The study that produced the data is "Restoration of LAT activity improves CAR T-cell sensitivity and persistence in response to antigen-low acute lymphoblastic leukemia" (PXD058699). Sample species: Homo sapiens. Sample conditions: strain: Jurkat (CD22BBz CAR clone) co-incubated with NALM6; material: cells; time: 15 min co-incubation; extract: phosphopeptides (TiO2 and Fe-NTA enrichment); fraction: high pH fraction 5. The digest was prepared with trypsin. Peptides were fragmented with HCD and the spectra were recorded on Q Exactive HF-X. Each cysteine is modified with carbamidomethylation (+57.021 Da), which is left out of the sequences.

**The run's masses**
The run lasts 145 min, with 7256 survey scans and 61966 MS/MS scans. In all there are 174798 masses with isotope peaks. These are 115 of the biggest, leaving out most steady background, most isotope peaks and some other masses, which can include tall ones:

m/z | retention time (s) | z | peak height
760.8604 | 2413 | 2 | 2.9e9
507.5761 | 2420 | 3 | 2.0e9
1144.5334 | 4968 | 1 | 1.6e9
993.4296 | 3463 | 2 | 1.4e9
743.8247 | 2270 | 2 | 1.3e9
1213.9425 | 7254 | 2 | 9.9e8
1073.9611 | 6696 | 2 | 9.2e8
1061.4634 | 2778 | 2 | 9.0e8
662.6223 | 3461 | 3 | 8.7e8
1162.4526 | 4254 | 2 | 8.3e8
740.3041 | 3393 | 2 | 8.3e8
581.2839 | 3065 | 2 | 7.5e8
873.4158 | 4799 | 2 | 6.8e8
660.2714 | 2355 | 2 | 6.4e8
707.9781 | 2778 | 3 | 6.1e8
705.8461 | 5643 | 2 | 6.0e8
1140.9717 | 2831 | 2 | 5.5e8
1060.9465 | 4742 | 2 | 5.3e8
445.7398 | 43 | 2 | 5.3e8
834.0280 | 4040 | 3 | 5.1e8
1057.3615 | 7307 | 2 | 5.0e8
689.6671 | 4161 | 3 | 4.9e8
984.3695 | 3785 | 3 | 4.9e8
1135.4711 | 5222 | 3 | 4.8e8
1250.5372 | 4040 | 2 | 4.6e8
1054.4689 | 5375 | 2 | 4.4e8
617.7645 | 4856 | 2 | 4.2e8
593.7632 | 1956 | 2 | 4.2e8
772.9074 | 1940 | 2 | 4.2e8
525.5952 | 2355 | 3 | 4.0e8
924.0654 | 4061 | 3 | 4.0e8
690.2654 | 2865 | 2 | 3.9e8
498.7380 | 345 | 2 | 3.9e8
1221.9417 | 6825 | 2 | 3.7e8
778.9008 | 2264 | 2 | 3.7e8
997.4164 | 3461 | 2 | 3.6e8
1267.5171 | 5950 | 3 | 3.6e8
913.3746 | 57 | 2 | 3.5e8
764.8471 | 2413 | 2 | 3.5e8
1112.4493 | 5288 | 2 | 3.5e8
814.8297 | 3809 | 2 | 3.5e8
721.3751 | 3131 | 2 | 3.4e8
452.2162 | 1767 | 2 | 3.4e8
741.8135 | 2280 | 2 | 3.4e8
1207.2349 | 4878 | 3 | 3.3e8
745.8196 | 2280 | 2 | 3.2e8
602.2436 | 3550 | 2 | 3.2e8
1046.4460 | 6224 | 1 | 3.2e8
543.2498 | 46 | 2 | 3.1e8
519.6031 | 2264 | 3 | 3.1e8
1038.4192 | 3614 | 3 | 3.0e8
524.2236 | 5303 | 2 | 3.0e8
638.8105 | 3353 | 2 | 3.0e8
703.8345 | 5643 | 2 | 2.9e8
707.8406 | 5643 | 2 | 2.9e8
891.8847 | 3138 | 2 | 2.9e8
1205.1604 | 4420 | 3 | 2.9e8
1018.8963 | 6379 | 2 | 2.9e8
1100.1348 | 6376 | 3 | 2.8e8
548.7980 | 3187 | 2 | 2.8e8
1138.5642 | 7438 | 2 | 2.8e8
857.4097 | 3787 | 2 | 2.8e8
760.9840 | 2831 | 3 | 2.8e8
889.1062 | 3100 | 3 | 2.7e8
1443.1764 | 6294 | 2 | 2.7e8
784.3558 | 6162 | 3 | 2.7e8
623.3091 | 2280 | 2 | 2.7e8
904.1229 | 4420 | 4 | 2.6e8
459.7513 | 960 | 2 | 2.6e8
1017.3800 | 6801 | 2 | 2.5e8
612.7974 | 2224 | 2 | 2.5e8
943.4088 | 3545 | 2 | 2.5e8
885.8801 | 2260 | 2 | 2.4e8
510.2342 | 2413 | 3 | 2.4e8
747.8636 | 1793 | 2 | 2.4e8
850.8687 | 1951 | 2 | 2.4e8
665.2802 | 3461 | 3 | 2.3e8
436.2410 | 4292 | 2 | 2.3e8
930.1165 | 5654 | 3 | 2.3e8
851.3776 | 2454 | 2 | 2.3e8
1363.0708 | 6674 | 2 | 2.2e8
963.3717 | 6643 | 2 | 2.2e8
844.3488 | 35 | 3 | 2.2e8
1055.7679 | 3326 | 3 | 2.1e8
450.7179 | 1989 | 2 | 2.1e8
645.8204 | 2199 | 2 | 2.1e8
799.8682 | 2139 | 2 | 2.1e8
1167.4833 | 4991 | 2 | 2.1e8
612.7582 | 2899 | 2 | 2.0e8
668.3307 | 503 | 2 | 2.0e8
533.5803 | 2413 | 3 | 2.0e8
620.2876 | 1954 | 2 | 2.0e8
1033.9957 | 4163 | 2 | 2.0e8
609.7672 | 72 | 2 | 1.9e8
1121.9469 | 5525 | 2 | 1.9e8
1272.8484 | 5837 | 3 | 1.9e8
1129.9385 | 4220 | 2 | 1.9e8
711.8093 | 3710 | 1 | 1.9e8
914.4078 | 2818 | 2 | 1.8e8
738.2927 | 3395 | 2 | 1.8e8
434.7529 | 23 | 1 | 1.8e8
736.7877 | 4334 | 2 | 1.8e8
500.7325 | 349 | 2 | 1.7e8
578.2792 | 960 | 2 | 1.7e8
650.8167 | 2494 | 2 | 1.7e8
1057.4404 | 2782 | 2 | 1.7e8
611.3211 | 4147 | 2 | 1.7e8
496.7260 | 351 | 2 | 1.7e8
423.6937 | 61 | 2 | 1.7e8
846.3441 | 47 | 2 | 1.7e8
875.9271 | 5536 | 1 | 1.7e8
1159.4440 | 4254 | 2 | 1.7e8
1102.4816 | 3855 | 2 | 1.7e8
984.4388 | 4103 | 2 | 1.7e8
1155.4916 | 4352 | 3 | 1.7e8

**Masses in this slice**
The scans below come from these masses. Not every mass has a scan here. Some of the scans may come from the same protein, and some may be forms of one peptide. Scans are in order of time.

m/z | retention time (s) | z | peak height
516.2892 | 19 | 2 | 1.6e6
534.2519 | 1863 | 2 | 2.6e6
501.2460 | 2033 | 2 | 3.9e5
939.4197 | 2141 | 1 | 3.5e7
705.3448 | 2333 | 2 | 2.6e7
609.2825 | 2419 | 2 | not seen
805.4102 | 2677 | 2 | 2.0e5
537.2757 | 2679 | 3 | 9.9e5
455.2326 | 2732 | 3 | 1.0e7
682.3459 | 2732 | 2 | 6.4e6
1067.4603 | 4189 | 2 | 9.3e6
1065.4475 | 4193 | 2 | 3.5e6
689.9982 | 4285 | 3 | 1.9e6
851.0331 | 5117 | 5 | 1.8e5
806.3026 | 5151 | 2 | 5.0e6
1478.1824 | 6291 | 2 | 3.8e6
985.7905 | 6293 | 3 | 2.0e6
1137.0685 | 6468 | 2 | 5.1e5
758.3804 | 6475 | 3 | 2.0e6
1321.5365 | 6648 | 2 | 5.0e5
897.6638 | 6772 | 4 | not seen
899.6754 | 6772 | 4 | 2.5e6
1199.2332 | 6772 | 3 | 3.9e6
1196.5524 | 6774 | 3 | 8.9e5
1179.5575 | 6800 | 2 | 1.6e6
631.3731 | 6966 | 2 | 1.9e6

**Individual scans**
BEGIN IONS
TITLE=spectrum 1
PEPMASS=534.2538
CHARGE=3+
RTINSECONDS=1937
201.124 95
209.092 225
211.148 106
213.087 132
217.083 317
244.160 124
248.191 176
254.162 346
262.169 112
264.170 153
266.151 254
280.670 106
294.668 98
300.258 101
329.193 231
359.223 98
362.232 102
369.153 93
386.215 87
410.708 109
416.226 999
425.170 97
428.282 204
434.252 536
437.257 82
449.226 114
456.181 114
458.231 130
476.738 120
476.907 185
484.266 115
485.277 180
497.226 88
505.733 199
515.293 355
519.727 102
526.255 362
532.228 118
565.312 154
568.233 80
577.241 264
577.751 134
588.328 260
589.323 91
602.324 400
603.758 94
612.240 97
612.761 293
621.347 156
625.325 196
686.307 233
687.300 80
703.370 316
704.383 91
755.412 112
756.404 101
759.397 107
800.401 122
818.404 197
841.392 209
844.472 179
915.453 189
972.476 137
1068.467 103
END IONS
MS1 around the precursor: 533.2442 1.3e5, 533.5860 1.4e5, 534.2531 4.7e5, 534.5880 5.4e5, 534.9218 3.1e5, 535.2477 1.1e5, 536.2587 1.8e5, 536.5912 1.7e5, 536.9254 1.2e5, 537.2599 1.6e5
Annotation: 213.087 is int(PD), 217.083 is int(DT), 254.162 is b2, 294.668 is b6-H3PO4^2, 329.193 is y3, 416.226 is y4, 434.252 is b4-H3PO4, 449.226 is y9-H2O^2, 458.231 is y9^2, 515.293 is y5, 532.228 is b4, 588.328 is b6-H3PO4, 602.324 is y6, 686.307 is b6, 703.370 is y7, 800.401 is b8-H3PO4, 818.404 is y8, 915.453 is y9, 972.476 is y10
Proposed sequence: RPPT(+79.97)PGPDTSVSGPR, very high
Source protein: Proline-rich protein 36 (PRR36, Q9H6K5)

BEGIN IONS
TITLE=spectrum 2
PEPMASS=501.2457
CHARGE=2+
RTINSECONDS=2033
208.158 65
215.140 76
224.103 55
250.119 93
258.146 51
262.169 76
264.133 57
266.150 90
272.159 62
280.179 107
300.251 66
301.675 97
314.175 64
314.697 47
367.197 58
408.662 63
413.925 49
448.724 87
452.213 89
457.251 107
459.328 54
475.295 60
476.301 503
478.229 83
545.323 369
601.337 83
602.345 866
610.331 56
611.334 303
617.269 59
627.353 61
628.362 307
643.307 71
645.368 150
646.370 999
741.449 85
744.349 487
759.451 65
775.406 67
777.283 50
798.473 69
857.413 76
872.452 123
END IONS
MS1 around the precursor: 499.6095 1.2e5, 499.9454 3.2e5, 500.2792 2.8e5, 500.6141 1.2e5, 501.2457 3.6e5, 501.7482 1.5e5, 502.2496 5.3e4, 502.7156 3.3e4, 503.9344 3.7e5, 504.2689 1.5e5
Annotation: 215.140 is int(IT), 258.146 is b3, 262.169 is y2-H2O, 272.159 is int(GIT), 280.179 is y2, 448.724 is y8-H2O^2, 476.301 is y4, 545.323 is y5-H3PO4, 643.307 is y5, 646.370 is y6-H3PO4, 744.349 is y6, 759.451 is y7-H3PO4
Proposed sequence: SGITS(+79.97)PVEK(+4.03), very high
Source protein: Histone-lysine N-methyltransferase 2D (KMT2D, O14686)

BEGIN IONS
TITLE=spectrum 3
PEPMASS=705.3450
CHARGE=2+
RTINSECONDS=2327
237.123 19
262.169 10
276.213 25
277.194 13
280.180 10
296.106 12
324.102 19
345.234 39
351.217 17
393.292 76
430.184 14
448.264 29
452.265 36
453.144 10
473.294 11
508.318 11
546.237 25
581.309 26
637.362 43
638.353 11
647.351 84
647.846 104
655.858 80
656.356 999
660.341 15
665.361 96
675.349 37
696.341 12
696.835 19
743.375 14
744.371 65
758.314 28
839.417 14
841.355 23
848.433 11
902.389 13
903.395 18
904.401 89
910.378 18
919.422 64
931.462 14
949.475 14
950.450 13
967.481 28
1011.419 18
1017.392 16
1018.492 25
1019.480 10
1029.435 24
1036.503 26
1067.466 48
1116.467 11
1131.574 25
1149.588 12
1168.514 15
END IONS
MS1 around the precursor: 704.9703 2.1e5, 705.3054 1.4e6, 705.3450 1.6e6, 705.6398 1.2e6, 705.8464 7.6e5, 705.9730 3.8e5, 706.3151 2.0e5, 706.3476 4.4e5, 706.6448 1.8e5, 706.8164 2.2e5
Annotation: 276.213 is b2, 277.194 is y2-NH3, 345.234 is b3-H3PO4, 393.292 is y3, 473.294 is b4-H3PO4, 508.318 is y4, 637.362 is y5, 656.356 is p-H3PO4^2, 675.349 is b6-H3PO4, 696.341 is p-H2O^2, 696.835 is p-NH3^2, 839.417 is y7, 919.422 is b8-H3PO4, 949.475 is y8-H2O, 950.450 is y8-NH3, 967.481 is y8, 1017.392 is b8, 1018.492 is b9-H3PO4, 1036.503 is y9-H3PO4, 1116.467 is b9, 1131.574 is b10-H3PO4, 1149.588 is y10-H3PO4
Proposed sequence: R(+6.02)LS(+79.97)QSDEDVIR(+6.02), very high
Source protein: WD repeat-containing protein 26 (WDR26, Q9H7D7)

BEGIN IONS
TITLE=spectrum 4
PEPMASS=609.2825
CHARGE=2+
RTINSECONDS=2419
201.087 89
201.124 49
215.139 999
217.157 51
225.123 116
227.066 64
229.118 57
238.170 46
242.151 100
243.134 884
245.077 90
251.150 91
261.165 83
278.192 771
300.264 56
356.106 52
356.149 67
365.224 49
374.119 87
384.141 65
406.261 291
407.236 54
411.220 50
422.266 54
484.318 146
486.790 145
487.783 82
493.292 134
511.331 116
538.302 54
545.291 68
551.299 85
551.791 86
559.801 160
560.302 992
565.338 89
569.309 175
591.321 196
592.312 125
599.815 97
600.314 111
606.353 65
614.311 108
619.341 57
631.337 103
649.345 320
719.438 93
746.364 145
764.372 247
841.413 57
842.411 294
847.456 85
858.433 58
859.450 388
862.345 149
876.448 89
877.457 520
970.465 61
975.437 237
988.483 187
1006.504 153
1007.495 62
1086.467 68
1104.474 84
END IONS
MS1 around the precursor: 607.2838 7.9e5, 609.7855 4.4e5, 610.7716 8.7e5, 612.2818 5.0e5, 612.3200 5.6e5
Annotation: 201.124 is int(LD-CO), 215.139 is a2, 225.123 is b2-H2O, 229.118 is int(LD), 238.170 is y2, 243.134 is b2, 406.261 is y4, 493.292 is y5, 560.302 is p-H3PO4^2, 649.345 is y7-H3PO4, 764.372 is y8-H3PO4, 862.345 is y8, 877.457 is y9-H3PO4, 975.437 is y9, 1006.504 is y10-H3PO4, 1086.467 is y10-H2O, 1104.474 is y10
Proposed sequence: IELDS(+79.97)SSPASK(+4.03), low; else IELDSS(+79.97)SPASK(+4.03), very low
The doubt is over which residue is modified.
Source protein: Cyclin-dependent kinase 2-interacting protein (CINP, Q9BW66)

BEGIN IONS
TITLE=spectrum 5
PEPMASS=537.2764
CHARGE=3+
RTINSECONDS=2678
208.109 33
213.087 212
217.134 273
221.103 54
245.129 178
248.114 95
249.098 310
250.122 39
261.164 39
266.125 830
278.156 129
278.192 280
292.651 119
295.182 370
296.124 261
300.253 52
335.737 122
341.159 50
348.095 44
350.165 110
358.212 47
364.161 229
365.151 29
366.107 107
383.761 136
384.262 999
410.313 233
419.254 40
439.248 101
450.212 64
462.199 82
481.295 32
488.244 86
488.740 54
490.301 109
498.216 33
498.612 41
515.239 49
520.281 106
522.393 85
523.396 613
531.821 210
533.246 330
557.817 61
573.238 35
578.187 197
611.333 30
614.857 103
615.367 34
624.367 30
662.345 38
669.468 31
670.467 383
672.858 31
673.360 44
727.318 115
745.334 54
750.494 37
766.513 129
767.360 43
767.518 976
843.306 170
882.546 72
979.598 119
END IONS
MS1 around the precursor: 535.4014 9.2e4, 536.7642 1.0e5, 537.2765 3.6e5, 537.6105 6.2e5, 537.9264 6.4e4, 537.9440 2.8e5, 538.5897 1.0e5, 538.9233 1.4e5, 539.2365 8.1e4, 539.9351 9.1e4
Annotation: 213.087 is int(PD), 217.134 is int(PF-CO), 245.129 is int(PF), 248.114 is b2-H2O, 249.098 is b2-NH3, 261.164 is y2-NH3, 266.125 is b2, 278.192 is y2, 335.737 is y5^2, 348.095 is int(PST(+79.97)-H2O), 358.212 is int(PFL), 366.107 is int(PST(+79.97)), 384.262 is y6^2, 410.313 is y3, 450.212 is b4, 481.295 is y8-H2O^2, 490.301 is y8^2, 523.396 is y4, 531.821 is y9-H3PO4^2, 533.246 is b5-H3PO4, 578.187 is int(PST(+79.97)PD), 670.467 is y5, 672.858 is y11^2, 673.360 is y11^2 13C, 745.334 is b7-H3PO4, 750.494 is y6-NH3, 767.518 is y6, 843.306 is b7, 882.546 is y7, 979.598 is y8
Proposed sequence: HQPST(+79.97)PDPFLK(+4.03)PR(+6.02), very high
Source protein: Histone-lysine N-methyltransferase 2D (KMT2D, O14686)

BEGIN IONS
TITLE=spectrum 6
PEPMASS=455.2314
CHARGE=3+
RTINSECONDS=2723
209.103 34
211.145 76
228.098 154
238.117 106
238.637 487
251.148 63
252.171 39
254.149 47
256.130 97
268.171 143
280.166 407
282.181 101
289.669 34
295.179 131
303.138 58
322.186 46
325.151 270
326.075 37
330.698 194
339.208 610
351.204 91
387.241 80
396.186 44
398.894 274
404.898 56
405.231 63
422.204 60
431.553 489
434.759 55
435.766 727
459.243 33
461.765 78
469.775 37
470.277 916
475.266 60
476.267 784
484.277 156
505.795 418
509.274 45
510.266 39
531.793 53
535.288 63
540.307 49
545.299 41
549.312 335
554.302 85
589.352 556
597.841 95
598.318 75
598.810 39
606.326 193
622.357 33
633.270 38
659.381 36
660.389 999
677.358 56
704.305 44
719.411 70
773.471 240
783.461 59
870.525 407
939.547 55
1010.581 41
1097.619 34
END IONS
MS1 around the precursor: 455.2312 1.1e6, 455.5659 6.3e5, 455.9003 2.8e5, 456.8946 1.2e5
Annotation: 209.103 is int(HA), 211.145 is int(PL), 238.117 is b3-H2O, 238.637 is y4^2, 251.148 is int(LH), 256.130 is b3, 268.171 is y2, 282.181 is int(PLA), 295.179 is y5^2, 322.186 is int(ALH), 326.075 is int(SAS(+79.97)), 330.698 is y6^2, 339.208 is y3, 387.241 is y7^2, 396.186 is b5-H3PO4, 431.553 is y12^3, 435.766 is y8^2, 459.243 is y4-NH3, 470.277 is y9-H3PO4^2, 476.267 is y4, 505.795 is y10-H3PO4^2, 510.266 is y9-H2O^2, 549.312 is y11-H3PO4^2, 589.352 is y5, 597.841 is y12-H3PO4^2, 606.326 is b7-H3PO4, 660.389 is y6, 677.358 is b8-H3PO4, 704.305 is b7, 773.471 is y7, 870.525 is y8, 939.547 is y9-H3PO4, 1010.581 is y10-H3PO4, 1097.619 is y11-H3PO4
Proposed sequence: APSAS(+79.97)PLALHASR(+6.02), very high
Source protein: MICAL-like protein 1 (MICALL1, Q8N3F8)

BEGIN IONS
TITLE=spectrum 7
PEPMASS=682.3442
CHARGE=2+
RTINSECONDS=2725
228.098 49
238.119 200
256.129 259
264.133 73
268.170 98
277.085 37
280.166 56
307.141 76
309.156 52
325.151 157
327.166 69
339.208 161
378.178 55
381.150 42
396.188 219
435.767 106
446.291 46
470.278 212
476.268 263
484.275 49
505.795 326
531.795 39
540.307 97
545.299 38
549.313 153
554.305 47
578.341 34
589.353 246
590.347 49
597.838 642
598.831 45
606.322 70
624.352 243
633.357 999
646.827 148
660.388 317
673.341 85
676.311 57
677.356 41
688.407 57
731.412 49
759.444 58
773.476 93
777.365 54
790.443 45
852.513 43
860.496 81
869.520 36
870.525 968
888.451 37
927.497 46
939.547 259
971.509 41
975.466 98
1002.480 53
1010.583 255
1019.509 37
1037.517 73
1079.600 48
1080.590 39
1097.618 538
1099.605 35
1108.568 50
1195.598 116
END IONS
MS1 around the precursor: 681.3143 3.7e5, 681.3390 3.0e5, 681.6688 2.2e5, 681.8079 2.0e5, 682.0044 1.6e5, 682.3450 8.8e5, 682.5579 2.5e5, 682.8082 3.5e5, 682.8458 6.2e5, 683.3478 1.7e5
The same neutral mass as scan 6, at another charge and at about the same time. Recurring here: scan 6's y2, y3, y4, y5, y6, y7, y8 and y8^2.
Annotation: 238.119 is b3-H2O, 256.129 is b3, 268.170 is y2, 309.156 is b4-H2O, 327.166 is b4, 339.208 is y3, 396.188 is b5-H3PO4, 435.767 is y8^2, 470.278 is y9-H3PO4^2, 476.268 is y4, 505.795 is y10-H3PO4^2, 549.313 is y11-H3PO4^2, 589.353 is y5, 597.838 is y12-H3PO4^2, 606.322 is b7-H3PO4, 633.357 is p-H3PO4^2, 646.827 is y12^2, 660.388 is y6, 673.341 is p-H2O^2, 677.356 is b8-H3PO4, 773.476 is y7, 790.443 is b9-H3PO4, 852.513 is y8-H2O, 870.525 is y8, 927.497 is b10-H3PO4, 939.547 is y9-H3PO4, 1010.583 is y10-H3PO4, 1019.509 is y9-H2O, 1037.517 is y9, 1097.618 is y11-H3PO4, 1108.568 is y10, 1195.598 is y11
Proposed sequence: APSAS(+79.97)PLALHASR(+6.02), very high
Source protein: MICAL-like protein 1 (MICALL1, Q8N3F8)

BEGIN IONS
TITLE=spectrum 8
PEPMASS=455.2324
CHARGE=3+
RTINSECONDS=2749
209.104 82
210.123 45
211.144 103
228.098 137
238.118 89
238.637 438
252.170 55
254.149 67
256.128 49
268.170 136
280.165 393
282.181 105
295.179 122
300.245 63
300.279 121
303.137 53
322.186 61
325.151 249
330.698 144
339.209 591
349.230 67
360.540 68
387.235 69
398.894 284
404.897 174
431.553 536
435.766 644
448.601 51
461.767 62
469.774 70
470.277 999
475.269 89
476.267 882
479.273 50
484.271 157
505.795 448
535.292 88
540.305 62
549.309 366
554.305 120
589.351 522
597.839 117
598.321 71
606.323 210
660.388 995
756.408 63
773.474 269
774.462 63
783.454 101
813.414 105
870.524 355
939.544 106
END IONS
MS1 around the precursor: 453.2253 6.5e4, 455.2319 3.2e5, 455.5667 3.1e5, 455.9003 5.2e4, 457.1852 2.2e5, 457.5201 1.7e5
The same neutral mass as scan 7, at another charge and at about the same time. Recurring here: scan 7's y2, y3, y4, y5, y6, y7, y8 and y8^2.
Annotation: 209.104 is int(HA), 211.144 is int(PL), 238.118 is b3-H2O, 238.637 is y4^2, 256.128 is b3, 268.170 is y2, 282.181 is int(PLA), 295.179 is y5^2, 322.186 is int(ALH), 330.698 is y6^2, 339.209 is y3, 431.553 is y12^3, 435.766 is y8^2, 470.277 is y9-H3PO4^2, 476.267 is y4, 505.795 is y10-H3PO4^2, 549.309 is y11-H3PO4^2, 589.351 is y5, 597.839 is y12-H3PO4^2, 606.323 is b7-H3PO4, 660.388 is y6, 773.474 is y7, 870.524 is y8, 939.544 is y9-H3PO4
Proposed sequence: APSAS(+79.97)PLALHASR(+6.02), very high
Source protein: MICAL-like protein 1 (MICALL1, Q8N3F8)

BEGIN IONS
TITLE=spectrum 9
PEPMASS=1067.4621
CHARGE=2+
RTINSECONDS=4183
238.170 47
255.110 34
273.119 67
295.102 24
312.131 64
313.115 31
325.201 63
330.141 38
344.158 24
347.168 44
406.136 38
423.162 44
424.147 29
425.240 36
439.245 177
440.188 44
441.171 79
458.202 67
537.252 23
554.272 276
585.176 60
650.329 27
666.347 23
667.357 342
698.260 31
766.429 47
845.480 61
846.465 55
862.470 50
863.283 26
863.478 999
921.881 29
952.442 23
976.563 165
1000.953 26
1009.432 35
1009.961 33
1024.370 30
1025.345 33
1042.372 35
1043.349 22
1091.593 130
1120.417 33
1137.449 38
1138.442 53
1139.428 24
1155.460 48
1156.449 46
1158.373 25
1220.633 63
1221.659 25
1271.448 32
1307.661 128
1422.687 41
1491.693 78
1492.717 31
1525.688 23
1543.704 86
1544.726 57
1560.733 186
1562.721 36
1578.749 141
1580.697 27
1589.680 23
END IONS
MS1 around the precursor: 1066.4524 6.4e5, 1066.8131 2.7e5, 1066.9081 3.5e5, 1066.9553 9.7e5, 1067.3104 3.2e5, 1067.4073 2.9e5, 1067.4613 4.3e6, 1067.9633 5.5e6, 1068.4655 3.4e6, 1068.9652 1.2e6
Annotation: 238.170 is y2, 255.110 is b3-H2O, 273.119 is b3, 312.131 is b4-H2O, 313.115 is b4-NH3, 325.201 is y3, 330.141 is b4, 344.158 is int(GTGQ), 425.240 is int(DLPV), 439.245 is y4, 440.188 is b5-H2O, 441.171 is b5-NH3, 458.202 is b5, 537.252 is y5-NH3, 554.272 is y5, 650.329 is y6-NH3, 667.357 is y6, 766.429 is y7, 845.480 is y8-H2O, 863.478 is y8, 976.563 is y9, 1091.593 is y10, 1158.373 is b11, 1220.633 is y11, 1271.448 is b12, 1307.661 is y12, 1422.687 is y13, 1491.693 is y14-H3PO4, 1578.749 is y15-H3PO4, 1589.680 is y14
Proposed sequence: NGTGQSS(+79.97)DSEDLPVLDNSSK(+4.03), high; else NGTGQS(+79.97)SDSEDLPVLDNSSK(+4.03), very low
The doubt is over which residue is modified.
Source protein: AT-rich interactive domain-containing protein 4A (ARID4A, P29374)

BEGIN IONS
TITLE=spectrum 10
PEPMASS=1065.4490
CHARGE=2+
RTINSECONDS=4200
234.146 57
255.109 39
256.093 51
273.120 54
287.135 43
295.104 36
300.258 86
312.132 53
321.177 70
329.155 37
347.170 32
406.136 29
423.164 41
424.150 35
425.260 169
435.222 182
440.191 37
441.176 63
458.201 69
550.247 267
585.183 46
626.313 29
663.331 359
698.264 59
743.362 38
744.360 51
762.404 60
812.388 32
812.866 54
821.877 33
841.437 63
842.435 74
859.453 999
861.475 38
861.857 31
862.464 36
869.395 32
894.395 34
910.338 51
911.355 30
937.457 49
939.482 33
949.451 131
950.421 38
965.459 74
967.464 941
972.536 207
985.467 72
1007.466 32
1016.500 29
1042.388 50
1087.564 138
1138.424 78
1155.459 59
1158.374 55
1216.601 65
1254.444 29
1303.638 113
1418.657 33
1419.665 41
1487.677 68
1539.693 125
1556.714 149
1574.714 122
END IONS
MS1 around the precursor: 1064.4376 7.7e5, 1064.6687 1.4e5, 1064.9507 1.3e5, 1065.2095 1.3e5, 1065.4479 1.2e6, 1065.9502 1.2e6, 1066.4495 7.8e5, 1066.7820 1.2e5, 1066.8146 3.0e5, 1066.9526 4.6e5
Compared with scan 9, the neutral mass is about 4.03 Da lighter. Recurring here: that scan's b3 and b5. Moved by the same mass: scan 9's y2 to 234.146, y3 to 321.177, y4 to 435.222, y5 to 550.247, y6 to 663.331.
Annotation: 234.146 is y2, 255.109 is b3-H2O, 256.093 is b3-NH3, 273.120 is b3, 287.135 is int(TGQ), 312.132 is b4-H2O, 321.177 is y3, 435.222 is y4, 440.191 is b5-H2O, 441.176 is b5-NH3, 458.201 is b5, 550.247 is y5, 626.313 is int(PVLDNS), 663.331 is y6, 762.404 is y7, 841.437 is y8-H2O, 859.453 is y8, 972.536 is y9, 1087.564 is y10, 1216.601 is y11, 1303.638 is y12, 1418.657 is y13, 1419.665 is y13 13C, 1487.677 is y14-H3PO4, 1574.714 is y15-H3PO4
Proposed sequence: NGTGQSS(+79.97)DSEDLPVLDNSSK, moderate; else NGTGQS(+79.97)SDSEDLPVLDNSSK, very low
The doubt is over which residue is modified.
Source protein: AT-rich interactive domain-containing protein 4A (ARID4A, P29374)

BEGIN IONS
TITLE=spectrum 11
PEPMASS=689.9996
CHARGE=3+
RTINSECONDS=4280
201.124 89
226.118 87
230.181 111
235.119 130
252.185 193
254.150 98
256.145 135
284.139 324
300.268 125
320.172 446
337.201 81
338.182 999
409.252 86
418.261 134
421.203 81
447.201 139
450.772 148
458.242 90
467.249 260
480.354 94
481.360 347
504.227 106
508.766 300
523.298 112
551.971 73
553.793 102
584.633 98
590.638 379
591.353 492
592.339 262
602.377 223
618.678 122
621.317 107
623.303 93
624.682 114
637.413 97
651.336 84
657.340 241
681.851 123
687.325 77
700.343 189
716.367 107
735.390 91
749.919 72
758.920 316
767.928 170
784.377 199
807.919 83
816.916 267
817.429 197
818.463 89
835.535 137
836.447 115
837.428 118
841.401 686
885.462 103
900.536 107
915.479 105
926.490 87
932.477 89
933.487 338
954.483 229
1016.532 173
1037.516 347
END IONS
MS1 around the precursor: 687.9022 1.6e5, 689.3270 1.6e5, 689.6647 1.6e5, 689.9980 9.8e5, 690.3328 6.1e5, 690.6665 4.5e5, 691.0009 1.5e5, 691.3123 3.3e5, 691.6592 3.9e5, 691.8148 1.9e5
Annotation: 201.124 is b2, 230.181 is int(PK(+4.03)), 235.119 is int(HP), 252.185 is y2, 256.145 is int(PW-CO), 284.139 is int(PW), 320.172 is b3-H2O, 338.182 is b3, 418.261 is y8-H3PO4^2, 421.203 is b7^2, 447.201 is int(PWY), 458.242 is y8-H2O^2, 467.249 is y8^2, 481.360 is y4, 504.227 is int(PWYG), 508.766 is y9-H3PO4^2, 621.317 is b5, 637.413 is y6-H3PO4, 657.340 is p-H3PO4^3, 735.390 is y6, 784.377 is b6, 816.916 is y14-H3PO4^2, 836.447 is y7, 841.401 is b7, 915.479 is y8-H2O, 926.490 is a8, 933.487 is y8, 954.483 is b8, 1016.532 is y9-H3PO4, 1037.516 is b9-H3PO4
Proposed sequence: SLHPWYGIT(+79.97)PTSS(+79.97)PK(+4.03)TK(+4.03), high; else SLHPWYGIT(+79.97)PTS(+79.97)SPK(+4.03)TK(+4.03), very low
The doubt is over which residue is modified.
Source protein: MICAL-like protein 1 (MICALL1, Q8N3F8)

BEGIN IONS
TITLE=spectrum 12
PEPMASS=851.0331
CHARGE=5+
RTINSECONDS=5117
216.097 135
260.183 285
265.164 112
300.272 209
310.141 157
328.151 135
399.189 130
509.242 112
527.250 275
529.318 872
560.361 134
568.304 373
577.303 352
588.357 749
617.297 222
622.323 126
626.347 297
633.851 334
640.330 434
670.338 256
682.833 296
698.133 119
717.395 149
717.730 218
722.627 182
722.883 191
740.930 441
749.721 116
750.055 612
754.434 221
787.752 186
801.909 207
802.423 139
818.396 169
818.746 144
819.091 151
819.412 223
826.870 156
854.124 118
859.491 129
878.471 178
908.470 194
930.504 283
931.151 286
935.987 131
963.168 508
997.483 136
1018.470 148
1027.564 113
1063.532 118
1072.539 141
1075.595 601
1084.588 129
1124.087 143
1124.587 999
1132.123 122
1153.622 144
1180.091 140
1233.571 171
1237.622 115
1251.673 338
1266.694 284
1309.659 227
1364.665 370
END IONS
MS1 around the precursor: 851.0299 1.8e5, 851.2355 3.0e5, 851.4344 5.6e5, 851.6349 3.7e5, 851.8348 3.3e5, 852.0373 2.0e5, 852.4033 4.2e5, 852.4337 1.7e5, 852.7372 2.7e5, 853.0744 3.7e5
Annotation: 216.097 is int(SQ), 260.183 is b2, 265.164 is y5^2, 310.141 is int(PTE-H2O), 328.151 is int(PTE), 399.189 is int(PTEA), 527.250 is int(PTEAQ), 529.318 is y5, 560.361 is a5, 577.303 is b11-H3PO4^2, 588.357 is b5, 617.297 is b11-H2O^2, 626.347 is y12^2, 633.851 is b12-H3PO4^2, 640.330 is int(PTEAQL), 682.833 is b12^2, 740.930 is y14^2, 750.055 is y21^3, 754.434 is b7-H3PO4, 787.752 is y22^3, 854.124 is y24^3, 859.491 is y17-H3PO4^2, 908.470 is y17^2, 963.168 is y27^3, 1018.470 is b9-H2O, 1072.539 is y30^3, 1075.595 is y21-H3PO4^2, 1124.587 is y21^2, 1132.123 is y22-H3PO4^2, 1153.622 is b11-H3PO4, 1233.571 is b11-H2O, 1251.673 is y12, 1266.694 is b12-H3PO4, 1364.665 is b12
Proposed sequence: R(+6.02)PSQLPS(+79.97)PSSQLPTEAQLPPTHPGT(+79.97)PK(+4.03)PQGPTLEPPPGR(+6.02), moderate
Source protein: Histone-lysine N-methyltransferase 2D (KMT2D, O14686), if the peptide is right

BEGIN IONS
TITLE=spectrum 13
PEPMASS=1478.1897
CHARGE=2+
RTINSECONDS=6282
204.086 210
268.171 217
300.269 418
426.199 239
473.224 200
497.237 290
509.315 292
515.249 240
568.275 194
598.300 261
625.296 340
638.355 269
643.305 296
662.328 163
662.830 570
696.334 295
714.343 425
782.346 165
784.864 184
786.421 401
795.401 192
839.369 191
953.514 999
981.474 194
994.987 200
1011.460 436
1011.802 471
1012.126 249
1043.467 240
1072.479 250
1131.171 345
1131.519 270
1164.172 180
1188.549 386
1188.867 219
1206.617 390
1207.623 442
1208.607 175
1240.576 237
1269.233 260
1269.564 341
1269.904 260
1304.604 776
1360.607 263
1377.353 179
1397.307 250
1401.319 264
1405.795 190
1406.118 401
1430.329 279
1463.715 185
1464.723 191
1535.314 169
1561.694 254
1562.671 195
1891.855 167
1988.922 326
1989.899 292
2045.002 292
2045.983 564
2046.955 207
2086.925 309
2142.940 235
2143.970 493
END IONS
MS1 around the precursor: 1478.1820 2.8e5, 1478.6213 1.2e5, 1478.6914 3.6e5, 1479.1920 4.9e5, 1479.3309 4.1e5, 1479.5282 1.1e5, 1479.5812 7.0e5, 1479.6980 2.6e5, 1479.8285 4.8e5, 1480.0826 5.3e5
Annotation: 268.171 is y2, 426.199 is b5-H2O, 497.237 is b6-H2O, 509.315 is y4, 515.249 is b6, 568.275 is b7-H2O, 625.296 is b8-H2O, 638.355 is y5, 643.305 is b8, 696.334 is b9-H2O, 714.343 is b9, 795.401 is b10-H2O, 953.514 is y8, 1043.467 is y19^2, 1206.617 is y11-H3PO4, 1207.623 is y11-H3PO4 13C, 1208.607 is b15, 1304.604 is y11, 1463.715 is y14-H3PO4, 1464.723 is y14-H3PO4 13C, 1561.694 is y14, 1891.855 is y17, 1988.922 is y18, 2045.002 is y20-H3PO4, 2142.940 is y20
Proposed sequence: ETAAAAAGAVGPPGSWGAEPSS(+79.97)PAFEQLSR(+6.02), moderate; else ETAAAAAGAVGPPGSWGAEPS(+79.97)SPAFEQLSR(+6.02), very low
The doubt is over which residue is modified.
Source protein: Histone-lysine N-methyltransferase 2D (KMT2D, O14686)

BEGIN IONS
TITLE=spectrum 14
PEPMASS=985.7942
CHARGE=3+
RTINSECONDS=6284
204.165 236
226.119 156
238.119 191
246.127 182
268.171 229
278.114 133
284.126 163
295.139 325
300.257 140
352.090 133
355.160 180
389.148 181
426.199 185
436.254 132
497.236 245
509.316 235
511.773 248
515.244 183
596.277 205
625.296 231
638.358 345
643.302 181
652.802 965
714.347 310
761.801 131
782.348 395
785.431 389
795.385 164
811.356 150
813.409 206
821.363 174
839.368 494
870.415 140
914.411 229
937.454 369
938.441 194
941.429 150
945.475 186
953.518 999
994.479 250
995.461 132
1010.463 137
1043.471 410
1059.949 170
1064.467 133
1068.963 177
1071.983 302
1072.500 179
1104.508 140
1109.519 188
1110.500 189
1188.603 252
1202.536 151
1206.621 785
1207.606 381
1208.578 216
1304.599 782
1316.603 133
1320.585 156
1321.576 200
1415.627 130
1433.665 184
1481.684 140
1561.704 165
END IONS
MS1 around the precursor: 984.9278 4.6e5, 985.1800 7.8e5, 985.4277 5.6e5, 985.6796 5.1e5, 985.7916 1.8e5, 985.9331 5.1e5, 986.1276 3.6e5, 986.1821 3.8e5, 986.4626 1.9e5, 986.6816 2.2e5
Annotation: 268.171 is y2, 284.126 is b3-H2O, 352.090 is int(PSS(+79.97)), 355.160 is b4-H2O, 426.199 is b5-H2O, 497.236 is b6-H2O, 509.316 is y4, 511.773 is y9-H3PO4^2, 515.244 is b6, 625.296 is b8-H2O, 638.358 is y5, 643.302 is b8, 652.802 is y11^2, 714.347 is b9, 785.431 is y6, 795.385 is b10-H2O, 813.409 is b10, 870.415 is b11, 953.518 is y8, 994.479 is y19-H3PO4^2, 1043.471 is y19^2, 1071.983 is y20^2, 1206.621 is y11-H3PO4, 1207.606 is y25-H3PO4^2, 1208.578 is b15, 1304.599 is y11, 1415.627 is y12-H2O, 1433.665 is y12, 1561.704 is y14
Proposed sequence: ETAAAAAGAVGPPGSWGAEPSS(+79.97)PAFEQLSR(+6.02), high
Source protein: Histone-lysine N-methyltransferase 2D (KMT2D, O14686)

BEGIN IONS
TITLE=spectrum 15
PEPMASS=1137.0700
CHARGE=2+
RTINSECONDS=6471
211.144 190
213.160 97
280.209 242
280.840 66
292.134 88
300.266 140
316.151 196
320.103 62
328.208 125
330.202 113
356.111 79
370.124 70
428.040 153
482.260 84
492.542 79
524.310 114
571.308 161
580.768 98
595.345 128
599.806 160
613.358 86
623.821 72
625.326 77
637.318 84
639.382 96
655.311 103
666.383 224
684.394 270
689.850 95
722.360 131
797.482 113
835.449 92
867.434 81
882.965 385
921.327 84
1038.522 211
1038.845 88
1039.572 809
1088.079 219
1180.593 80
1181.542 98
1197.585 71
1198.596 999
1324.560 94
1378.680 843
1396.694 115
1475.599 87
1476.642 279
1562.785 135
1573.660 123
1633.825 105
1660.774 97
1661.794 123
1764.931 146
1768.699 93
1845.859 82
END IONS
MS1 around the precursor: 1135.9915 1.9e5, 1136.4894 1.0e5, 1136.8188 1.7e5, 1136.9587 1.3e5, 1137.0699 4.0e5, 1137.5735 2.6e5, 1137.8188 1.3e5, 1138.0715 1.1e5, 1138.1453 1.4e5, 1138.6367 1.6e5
Annotation: 211.144 is int(LP), 280.209 is y2, 316.151 is b3, 524.310 is b5-H2O, 595.345 is b6-H2O, 599.806 is y10^2, 613.358 is b6, 625.326 is y5, 666.383 is b7-H2O, 684.394 is b7, 689.850 is y12-H3PO4^2, 797.482 is b8, 867.434 is y7, 1088.079 is p-H3PO4^2, 1180.593 is y10-H2O, 1198.596 is y10, 1378.680 is y12-H3PO4, 1476.642 is y12, 1562.785 is y14-H3PO4, 1633.825 is y15-H3PO4, 1660.774 is y14
Proposed sequence: SLDLLAALPT(+79.97)PPHNQTEDVR(+6.02), high
Source protein: Histone-lysine N-methyltransferase 2D (KMT2D, O14686)

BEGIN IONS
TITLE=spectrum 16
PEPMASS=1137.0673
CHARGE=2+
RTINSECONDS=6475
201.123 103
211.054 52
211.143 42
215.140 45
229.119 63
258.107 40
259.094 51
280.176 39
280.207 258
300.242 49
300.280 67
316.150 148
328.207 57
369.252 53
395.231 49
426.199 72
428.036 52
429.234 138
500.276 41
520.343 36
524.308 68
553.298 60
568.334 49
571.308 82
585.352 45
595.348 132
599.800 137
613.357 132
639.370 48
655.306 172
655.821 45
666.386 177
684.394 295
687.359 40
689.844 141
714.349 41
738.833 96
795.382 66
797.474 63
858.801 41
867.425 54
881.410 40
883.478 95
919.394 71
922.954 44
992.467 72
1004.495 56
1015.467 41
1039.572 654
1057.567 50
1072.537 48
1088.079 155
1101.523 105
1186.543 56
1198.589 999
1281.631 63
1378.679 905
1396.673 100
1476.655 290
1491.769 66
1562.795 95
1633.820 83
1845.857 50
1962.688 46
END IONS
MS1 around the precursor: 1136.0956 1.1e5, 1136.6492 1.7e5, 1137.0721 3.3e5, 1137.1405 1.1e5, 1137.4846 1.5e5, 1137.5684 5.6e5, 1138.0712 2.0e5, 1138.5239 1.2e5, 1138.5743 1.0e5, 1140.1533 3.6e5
Same precursor as scan 15 and at about the same time. The peaks in common include that scan's b6, b7, b8, y2, y7, y10, y10^2 and y12.
Annotation: 201.123 is b2, 211.143 is int(LP), 229.119 is int(LD), 280.207 is y2, 316.150 is b3, 395.231 is y3, 429.234 is b4, 524.308 is b5-H2O, 595.348 is b6-H2O, 599.800 is y10^2, 613.357 is b6, 666.386 is b7-H2O, 684.394 is b7, 689.844 is y12-H3PO4^2, 738.833 is y12^2, 795.382 is y13^2, 797.474 is b8, 867.425 is y7, 922.954 is y16^2, 1004.495 is y8, 1088.079 is p-H3PO4^2, 1101.523 is y9, 1198.589 is y10, 1281.631 is y11-H3PO4, 1378.679 is y12-H3PO4, 1476.655 is y12, 1491.769 is y13-H3PO4, 1562.795 is y14-H3PO4, 1633.820 is y15-H3PO4
Proposed sequence: SLDLLAALPT(+79.97)PPHNQTEDVR(+6.02), very high
Source protein: Histone-lysine N-methyltransferase 2D (KMT2D, O14686)

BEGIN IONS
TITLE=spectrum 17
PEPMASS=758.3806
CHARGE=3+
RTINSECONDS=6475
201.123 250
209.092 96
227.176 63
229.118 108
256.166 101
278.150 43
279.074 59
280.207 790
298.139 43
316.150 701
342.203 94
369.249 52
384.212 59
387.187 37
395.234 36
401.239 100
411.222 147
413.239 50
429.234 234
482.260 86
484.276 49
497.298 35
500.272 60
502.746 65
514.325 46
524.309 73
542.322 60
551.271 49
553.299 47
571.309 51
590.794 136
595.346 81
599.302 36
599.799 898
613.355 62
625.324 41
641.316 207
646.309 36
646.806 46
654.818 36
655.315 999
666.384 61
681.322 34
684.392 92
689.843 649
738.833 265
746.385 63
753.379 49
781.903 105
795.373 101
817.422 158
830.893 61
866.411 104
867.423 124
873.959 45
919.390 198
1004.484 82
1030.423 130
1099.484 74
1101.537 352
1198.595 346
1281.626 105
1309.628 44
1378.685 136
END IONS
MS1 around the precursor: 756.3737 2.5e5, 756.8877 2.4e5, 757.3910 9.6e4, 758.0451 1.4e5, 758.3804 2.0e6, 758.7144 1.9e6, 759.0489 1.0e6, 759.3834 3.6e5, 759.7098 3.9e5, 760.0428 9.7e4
The same neutral mass as scan 16, in a different charge state and at about the same time. Shared peaks include that scan's y3, y7, y8, y9, y10, y10^2, y12^2 and y13^2.
Annotation: 201.123 is b2, 227.176 is int(LL), 229.118 is int(LD), 256.166 is int(LAA), 279.074 is int(PT(+79.97)), 280.207 is y2, 298.139 is b3-H2O, 316.150 is b3, 342.203 is int(LDL), 369.249 is int(LLAA), 395.234 is y3, 401.239 is a4, 411.222 is b4-H2O, 413.239 is int(DLLA), 429.234 is b4, 502.746 is y8^2, 514.325 is a5, 524.309 is b5-H2O, 542.322 is b5, 551.271 is y9^2, 590.794 is y10-H2O^2, 595.346 is b6-H2O, 599.799 is y10^2, 613.355 is b6, 625.324 is y5, 641.316 is y11-H3PO4^2, 666.384 is b7-H2O, 684.392 is b7, 689.843 is y12-H3PO4^2, 738.833 is y12^2, 746.385 is y13-H3PO4^2, 753.379 is y6, 781.903 is y14-H3PO4^2, 795.373 is y13^2, 817.422 is y15-H3PO4^2, 830.893 is y14^2, 866.411 is y15^2, 867.423 is y7, 873.959 is y16-H3PO4^2, 1004.484 is y8, 1101.537 is y9, 1198.595 is y10, 1281.626 is y11-H3PO4, 1378.685 is y12-H3PO4
Proposed sequence: SLDLLAALPT(+79.97)PPHNQTEDVR(+6.02), very high
Source protein: Histone-lysine N-methyltransferase 2D (KMT2D, O14686)

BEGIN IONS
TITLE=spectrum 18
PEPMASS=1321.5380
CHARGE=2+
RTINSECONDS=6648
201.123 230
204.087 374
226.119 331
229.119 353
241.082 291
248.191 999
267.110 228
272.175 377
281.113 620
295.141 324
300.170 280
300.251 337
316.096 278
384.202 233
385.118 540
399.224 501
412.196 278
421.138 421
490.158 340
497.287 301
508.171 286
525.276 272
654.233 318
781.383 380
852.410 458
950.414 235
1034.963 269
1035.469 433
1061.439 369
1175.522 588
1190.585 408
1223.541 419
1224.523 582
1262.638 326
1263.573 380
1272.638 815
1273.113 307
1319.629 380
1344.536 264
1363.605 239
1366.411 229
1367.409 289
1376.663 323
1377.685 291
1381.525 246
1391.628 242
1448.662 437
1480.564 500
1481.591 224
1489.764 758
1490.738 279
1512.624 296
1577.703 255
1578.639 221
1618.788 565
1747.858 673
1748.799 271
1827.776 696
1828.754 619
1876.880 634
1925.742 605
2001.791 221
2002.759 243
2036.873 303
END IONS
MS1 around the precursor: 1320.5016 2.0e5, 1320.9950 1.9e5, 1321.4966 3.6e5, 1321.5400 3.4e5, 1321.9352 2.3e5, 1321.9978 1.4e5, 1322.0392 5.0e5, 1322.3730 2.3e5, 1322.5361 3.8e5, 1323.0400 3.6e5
Annotation: 226.119 is int(GPA), 272.175 is a2, 300.170 is b2, 412.196 is int(WGPA), 421.138 is y4-H3PO4, 497.287 is a5, 508.171 is y5-H3PO4, 525.276 is b5, 1262.638 is b11, 1376.663 is b12, 1489.764 is b13, 1618.788 is b14, 1747.858 is b15, 1876.880 is b16, 2002.759 is y16-H2O
Proposed sequence: IWGPAPFIDHQNIEEECSS(+79.97)MDS, moderate; else IWGPAPFIDHQNIEEECS(+79.97)SMDS, very low
The doubt is over which residue is modified.
Source protein: WD repeat-containing protein 26 (WDR26, Q9H7D7)

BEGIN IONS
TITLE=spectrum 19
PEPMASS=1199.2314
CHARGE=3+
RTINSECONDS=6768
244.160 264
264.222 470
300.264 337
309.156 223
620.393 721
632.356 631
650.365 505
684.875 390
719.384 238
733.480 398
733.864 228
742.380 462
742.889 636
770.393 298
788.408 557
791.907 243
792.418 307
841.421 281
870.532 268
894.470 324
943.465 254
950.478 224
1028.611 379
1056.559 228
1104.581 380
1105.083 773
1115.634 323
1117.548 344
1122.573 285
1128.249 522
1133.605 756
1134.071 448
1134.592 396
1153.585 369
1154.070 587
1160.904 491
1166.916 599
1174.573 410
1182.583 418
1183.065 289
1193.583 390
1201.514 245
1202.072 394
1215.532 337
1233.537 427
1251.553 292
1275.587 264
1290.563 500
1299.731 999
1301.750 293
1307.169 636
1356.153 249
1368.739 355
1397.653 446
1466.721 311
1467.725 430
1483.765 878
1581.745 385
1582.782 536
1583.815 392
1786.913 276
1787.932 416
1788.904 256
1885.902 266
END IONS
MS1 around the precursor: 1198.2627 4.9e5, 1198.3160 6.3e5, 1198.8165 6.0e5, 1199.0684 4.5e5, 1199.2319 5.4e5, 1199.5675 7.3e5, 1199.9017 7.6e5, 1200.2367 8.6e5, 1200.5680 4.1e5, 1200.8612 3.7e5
Annotation: 244.160 is b2-H2O, 264.222 is y2, 309.156 is int(PPN), 620.393 is y6, 632.356 is b6, 650.365 is y13^2, 684.875 is y14-H3PO4^2, 719.384 is b7, 733.480 is y7, 733.864 is y14^2, 742.380 is y15-H3PO4^2, 788.408 is b8-H3PO4, 791.907 is y16-H3PO4^2, 870.532 is y8, 1028.611 is y10, 1104.581 is y22-H3PO4^2, 1105.083 is y22-H3PO4^2 13C, 1115.634 is y11, 1153.585 is y22^2, 1215.532 is b11-H2O, 1233.537 is b11, 1290.563 is b12, 1299.731 is y13, 1368.739 is y14-H3PO4, 1466.721 is y14, 1467.725 is y14 13C, 1483.765 is y15-H3PO4, 1581.745 is y15, 1786.913 is y18-H3PO4
Proposed sequence: K(+4.03)EELGASS(+79.97)PSYGPPNLGFVDS(+79.97)PSSGTHLGGLELK(+4.03), high
Source protein: Histone-lysine N-methyltransferase 2D (KMT2D, O14686)

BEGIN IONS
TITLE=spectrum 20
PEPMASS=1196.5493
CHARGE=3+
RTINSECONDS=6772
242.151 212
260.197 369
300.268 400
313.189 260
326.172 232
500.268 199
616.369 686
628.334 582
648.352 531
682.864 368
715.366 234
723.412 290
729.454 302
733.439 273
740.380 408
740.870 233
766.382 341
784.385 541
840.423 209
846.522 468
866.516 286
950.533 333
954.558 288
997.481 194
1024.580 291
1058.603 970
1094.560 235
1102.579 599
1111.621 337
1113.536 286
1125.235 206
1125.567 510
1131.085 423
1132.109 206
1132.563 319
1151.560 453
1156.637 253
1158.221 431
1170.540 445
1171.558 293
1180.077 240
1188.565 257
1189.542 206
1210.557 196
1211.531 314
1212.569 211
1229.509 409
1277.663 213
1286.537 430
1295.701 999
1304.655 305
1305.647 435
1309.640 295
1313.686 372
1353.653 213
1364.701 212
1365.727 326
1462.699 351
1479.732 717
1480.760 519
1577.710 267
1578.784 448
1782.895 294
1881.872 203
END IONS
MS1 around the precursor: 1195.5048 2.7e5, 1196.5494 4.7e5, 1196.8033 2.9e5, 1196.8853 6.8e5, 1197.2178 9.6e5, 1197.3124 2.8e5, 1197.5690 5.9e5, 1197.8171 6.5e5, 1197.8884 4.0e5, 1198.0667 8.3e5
Annotation: 242.151 is int(LGA), 260.197 is y2, 500.268 is b4, 616.369 is y6, 628.334 is b6, 648.352 is y13^2, 682.864 is y14-H3PO4^2, 715.366 is b7, 729.454 is y7, 740.380 is y15-H3PO4^2, 784.385 is b8-H3PO4, 866.516 is y8, 950.533 is y9-NH3, 997.481 is y19^2, 1024.580 is y10, 1102.579 is y22-H3PO4^2, 1111.621 is y11, 1131.085 is y23-H3PO4^2, 1151.560 is y22^2, 1171.558 is y23-NH3^2, 1180.077 is y23^2, 1188.565 is b12-H3PO4, 1229.509 is b11, 1286.537 is b12, 1295.701 is y13, 1304.655 is y26-H3PO4^2, 1353.653 is y26^2, 1364.701 is y14-H3PO4, 1462.699 is y14, 1479.732 is y15-H3PO4, 1577.710 is y15, 1782.895 is y18-H3PO4
Proposed sequence: KEELGASS(+79.97)PSYGPPNLGFVDS(+79.97)PSSGTHLGGLELK, very high
Source protein: Histone-lysine N-methyltransferase 2D (KMT2D, O14686)

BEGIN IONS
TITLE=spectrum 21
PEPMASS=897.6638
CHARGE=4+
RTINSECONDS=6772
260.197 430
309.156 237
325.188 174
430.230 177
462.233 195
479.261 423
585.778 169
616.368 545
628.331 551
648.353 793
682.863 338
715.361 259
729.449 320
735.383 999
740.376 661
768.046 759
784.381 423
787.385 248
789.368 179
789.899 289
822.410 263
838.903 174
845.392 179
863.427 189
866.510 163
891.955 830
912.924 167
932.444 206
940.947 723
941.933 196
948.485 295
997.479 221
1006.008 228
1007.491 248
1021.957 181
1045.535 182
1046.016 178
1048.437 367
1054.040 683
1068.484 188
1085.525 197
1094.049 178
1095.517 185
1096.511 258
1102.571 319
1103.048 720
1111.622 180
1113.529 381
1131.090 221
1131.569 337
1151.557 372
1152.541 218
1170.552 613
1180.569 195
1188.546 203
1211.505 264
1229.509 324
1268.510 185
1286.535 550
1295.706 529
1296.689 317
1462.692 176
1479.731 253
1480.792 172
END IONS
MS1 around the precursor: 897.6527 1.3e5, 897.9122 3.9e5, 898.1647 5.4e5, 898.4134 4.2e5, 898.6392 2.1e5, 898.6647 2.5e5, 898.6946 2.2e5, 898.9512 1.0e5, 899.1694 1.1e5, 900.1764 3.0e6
The same neutral mass as scan 20, in a different charge state and at about the same time. The peaks in common include scan 20's y7, y8, y11, y13, y13^2, y14, y19^2 and y22^2.
Annotation: 260.197 is y2, 309.156 is int(PPN), 325.188 is int(PNL), 479.261 is int(PPNLG), 616.368 is y6, 628.331 is b6, 648.353 is y13^2, 682.863 is y14-H3PO4^2, 715.361 is b7, 729.449 is y7, 740.376 is y15-H3PO4^2, 768.046 is y22^3, 784.381 is b8-H3PO4, 789.368 is y15^2, 789.899 is y16-H3PO4^2, 838.903 is y16^2, 845.392 is b16-H2O^2, 866.510 is y8, 891.955 is y18-H3PO4^2, 932.444 is y18-NH3^2, 940.947 is y18^2, 948.485 is y19-H3PO4^2, 997.479 is y19^2, 1048.437 is b10-H2O, 1054.040 is y21-H3PO4^2, 1094.049 is y21-H2O^2, 1102.571 is y22-H3PO4^2, 1103.048 is y21^2, 1111.622 is y11, 1131.090 is y23-H3PO4^2, 1151.557 is y22^2, 1188.546 is b12-H3PO4, 1211.505 is b11-H2O, 1229.509 is b11, 1268.510 is b12-H2O, 1286.535 is b12, 1295.706 is y13, 1462.692 is y14, 1479.731 is y15-H3PO4
Proposed sequence: KEELGASS(+79.97)PSYGPPNLGFVDS(+79.97)PSSGTHLGGLELK, high
Source protein: Histone-lysine N-methyltransferase 2D (KMT2D, O14686)

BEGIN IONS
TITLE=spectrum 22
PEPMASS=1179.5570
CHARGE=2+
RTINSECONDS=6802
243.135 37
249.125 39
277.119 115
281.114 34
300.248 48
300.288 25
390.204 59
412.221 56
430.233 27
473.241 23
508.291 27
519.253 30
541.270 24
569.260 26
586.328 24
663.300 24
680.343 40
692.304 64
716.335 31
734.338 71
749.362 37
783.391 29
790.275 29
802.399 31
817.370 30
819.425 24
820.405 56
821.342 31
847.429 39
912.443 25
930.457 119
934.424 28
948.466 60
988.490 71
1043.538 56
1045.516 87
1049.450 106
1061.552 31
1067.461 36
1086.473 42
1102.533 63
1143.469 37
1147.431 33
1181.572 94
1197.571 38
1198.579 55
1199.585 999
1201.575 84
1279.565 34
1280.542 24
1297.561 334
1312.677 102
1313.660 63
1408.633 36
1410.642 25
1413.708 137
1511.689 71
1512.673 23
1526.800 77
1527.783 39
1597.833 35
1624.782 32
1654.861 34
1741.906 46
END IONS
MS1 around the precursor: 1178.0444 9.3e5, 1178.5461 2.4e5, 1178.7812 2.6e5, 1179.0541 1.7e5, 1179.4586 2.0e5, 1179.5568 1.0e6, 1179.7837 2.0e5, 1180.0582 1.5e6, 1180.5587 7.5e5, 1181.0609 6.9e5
Annotation: 243.135 is int(EL), 249.125 is a2, 277.119 is b2, 390.204 is b3, 508.291 is y4, 519.253 is b4, 663.300 is b6, 680.343 is y6, 716.335 is b7-H2O, 734.338 is b7, 749.362 is y7-H3PO4, 819.425 is a8, 820.405 is y8-H3PO4, 847.429 is b8, 930.457 is b9-H2O, 948.466 is b9, 988.490 is y10-H3PO4, 1043.538 is b10-H2O, 1045.516 is y11-H3PO4, 1061.552 is b10, 1086.473 is y10, 1102.533 is y12-H3PO4, 1199.585 is y13-H3PO4, 1279.565 is y13-H2O, 1280.542 is y13-NH3, 1297.561 is y13, 1312.677 is y14-H3PO4, 1410.642 is y14, 1413.708 is y15-H3PO4, 1511.689 is y15, 1526.800 is y16-H3PO4, 1597.833 is y17-H3PO4, 1624.782 is y16, 1654.861 is y18-H3PO4, 1741.906 is y19-H3PO4
Proposed sequence: FELESGALTLPGGPAAS(+79.97)GDELDK(+4.03), very high
Source protein: Histone-lysine N-methyltransferase 2D (KMT2D, O14686)

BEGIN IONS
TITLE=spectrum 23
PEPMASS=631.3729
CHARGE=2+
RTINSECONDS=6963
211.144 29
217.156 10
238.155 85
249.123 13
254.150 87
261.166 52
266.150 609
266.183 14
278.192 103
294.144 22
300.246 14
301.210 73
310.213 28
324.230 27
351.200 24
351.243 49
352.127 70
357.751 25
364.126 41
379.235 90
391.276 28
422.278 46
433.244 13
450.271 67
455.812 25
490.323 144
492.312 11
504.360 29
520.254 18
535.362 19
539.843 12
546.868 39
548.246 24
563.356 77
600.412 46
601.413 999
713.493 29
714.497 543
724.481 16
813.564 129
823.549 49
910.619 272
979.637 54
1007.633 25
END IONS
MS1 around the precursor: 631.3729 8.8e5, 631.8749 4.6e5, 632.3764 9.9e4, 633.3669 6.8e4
Annotation: 211.144 is int(IP), 254.150 is b3-H3PO4, 261.166 is y2-NH3, 278.192 is y2, 301.210 is y5^2, 310.213 is int(PVI), 324.230 is int(IPL), 351.200 is b4-H3PO4, 352.127 is b3, 357.751 is y6^2, 364.126 is int(S(+79.97)PV), 391.276 is y3, 450.271 is b5-H3PO4, 455.812 is y8^2, 490.323 is y9-H3PO4^2, 504.360 is y4, 520.254 is a5, 546.868 is y10-H3PO4^2, 548.246 is b5, 563.356 is b6-H3PO4, 601.413 is y5, 714.497 is y6, 813.564 is y7, 910.619 is y8, 979.637 is y9-H3PO4
Proposed sequence: ALS(+79.97)PVIPLIPR(+6.02), very high
Source protein: Histone-lysine N-methyltransferase 2D (KMT2D, O14686)

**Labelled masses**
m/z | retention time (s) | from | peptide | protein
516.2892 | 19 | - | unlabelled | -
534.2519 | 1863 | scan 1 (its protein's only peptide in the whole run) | RPPT(+79.97)PGPDTSVSGPR | PRR36 (rests on one peptide)
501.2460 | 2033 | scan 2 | SGITS(+79.97)PVEK(+4.03) | KMT2D
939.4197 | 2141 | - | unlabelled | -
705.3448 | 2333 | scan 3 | R(+6.02)LS(+79.97)QSDEDVIR(+6.02) | WDR26
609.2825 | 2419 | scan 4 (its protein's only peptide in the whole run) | IELDS(+79.97)SSPASK(+4.03) (site uncertain) | CINP (rests on one peptide)
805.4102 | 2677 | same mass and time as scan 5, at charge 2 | HQPST(+79.97)PDPFLK(+4.03)PR(+6.02) | KMT2D
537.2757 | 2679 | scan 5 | HQPST(+79.97)PDPFLK(+4.03)PR(+6.02) | KMT2D
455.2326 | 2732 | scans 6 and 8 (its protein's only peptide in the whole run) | APSAS(+79.97)PLALHASR(+6.02) | MICALL1 (rests on one peptide)
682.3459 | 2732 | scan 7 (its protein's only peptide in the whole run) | APSAS(+79.97)PLALHASR(+6.02) | MICALL1 (rests on one peptide)
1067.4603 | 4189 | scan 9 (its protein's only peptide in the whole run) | NGTGQSS(+79.97)DSEDLPVLDNSSK(+4.03) (site uncertain) | ARID4A (rests on one peptide)
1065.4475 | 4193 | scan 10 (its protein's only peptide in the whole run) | NGTGQSS(+79.97)DSEDLPVLDNSSK (site uncertain) | ARID4A (rests on one peptide)
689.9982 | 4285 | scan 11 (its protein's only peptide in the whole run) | SLHPWYGIT(+79.97)PTSS(+79.97)PK(+4.03)TK(+4.03) (site uncertain) | MICALL1 (rests on one peptide)
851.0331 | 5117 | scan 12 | R(+6.02)PSQLPS(+79.97)PSSQLPTEAQLPPTHPGT(+79.97)PK(+4.03)PQGPTLEPPPGR(+6.02) (uncertain) | KMT2D, if the peptide is right
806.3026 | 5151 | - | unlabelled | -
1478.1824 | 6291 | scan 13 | ETAAAAAGAVGPPGSWGAEPSS(+79.97)PAFEQLSR(+6.02) (site uncertain) | KMT2D
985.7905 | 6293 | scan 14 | ETAAAAAGAVGPPGSWGAEPSS(+79.97)PAFEQLSR(+6.02) | KMT2D
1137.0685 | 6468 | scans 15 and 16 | SLDLLAALPT(+79.97)PPHNQTEDVR(+6.02) | KMT2D
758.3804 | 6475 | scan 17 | SLDLLAALPT(+79.97)PPHNQTEDVR(+6.02) | KMT2D
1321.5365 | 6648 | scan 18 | IWGPAPFIDHQNIEEECSS(+79.97)MDS (site uncertain) | WDR26
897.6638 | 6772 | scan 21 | KEELGASS(+79.97)PSYGPPNLGFVDS(+79.97)PSSGTHLGGLELK | KMT2D
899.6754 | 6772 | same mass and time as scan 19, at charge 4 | K(+4.03)EELGASS(+79.97)PSYGPPNLGFVDS(+79.97)PSSGTHLGGLELK(+4.03) | KMT2D
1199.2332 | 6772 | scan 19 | K(+4.03)EELGASS(+79.97)PSYGPPNLGFVDS(+79.97)PSSGTHLGGLELK(+4.03) | KMT2D
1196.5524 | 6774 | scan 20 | KEELGASS(+79.97)PSYGPPNLGFVDS(+79.97)PSSGTHLGGLELK | KMT2D
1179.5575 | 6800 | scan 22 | FELESGALTLPGGPAAS(+79.97)GDELDK(+4.03) | KMT2D
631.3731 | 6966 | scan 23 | ALS(+79.97)PVIPLIPR(+6.02) | KMT2D

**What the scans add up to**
- Scans 2, 5, 13, 14, 15, 16, 17, 19, 20, 21, 22 and 23: 7 peptides of Histone-lysine N-methyltransferase 2D (KMT2D, O14686). These scans cover residues 2236-2248, 2289-2322, 2636-2644, 2705-2734, 3213-3235, 4673-4692 and 4736-4746 of its 5537 residues. Scan 12 may belong here too.
- Scans 3 and 18: 2 peptides of WD repeat-containing protein 26 (WDR26, Q9H7D7). These scans cover residues 119-129 and 640-661 of its 661 residues.
- Scans 6, 7, 8 and 11: 2 peptides of MICAL-like protein 1 (MICALL1, Q8N3F8). These scans cover residues 459-475 and 482-494 of its 863 residues.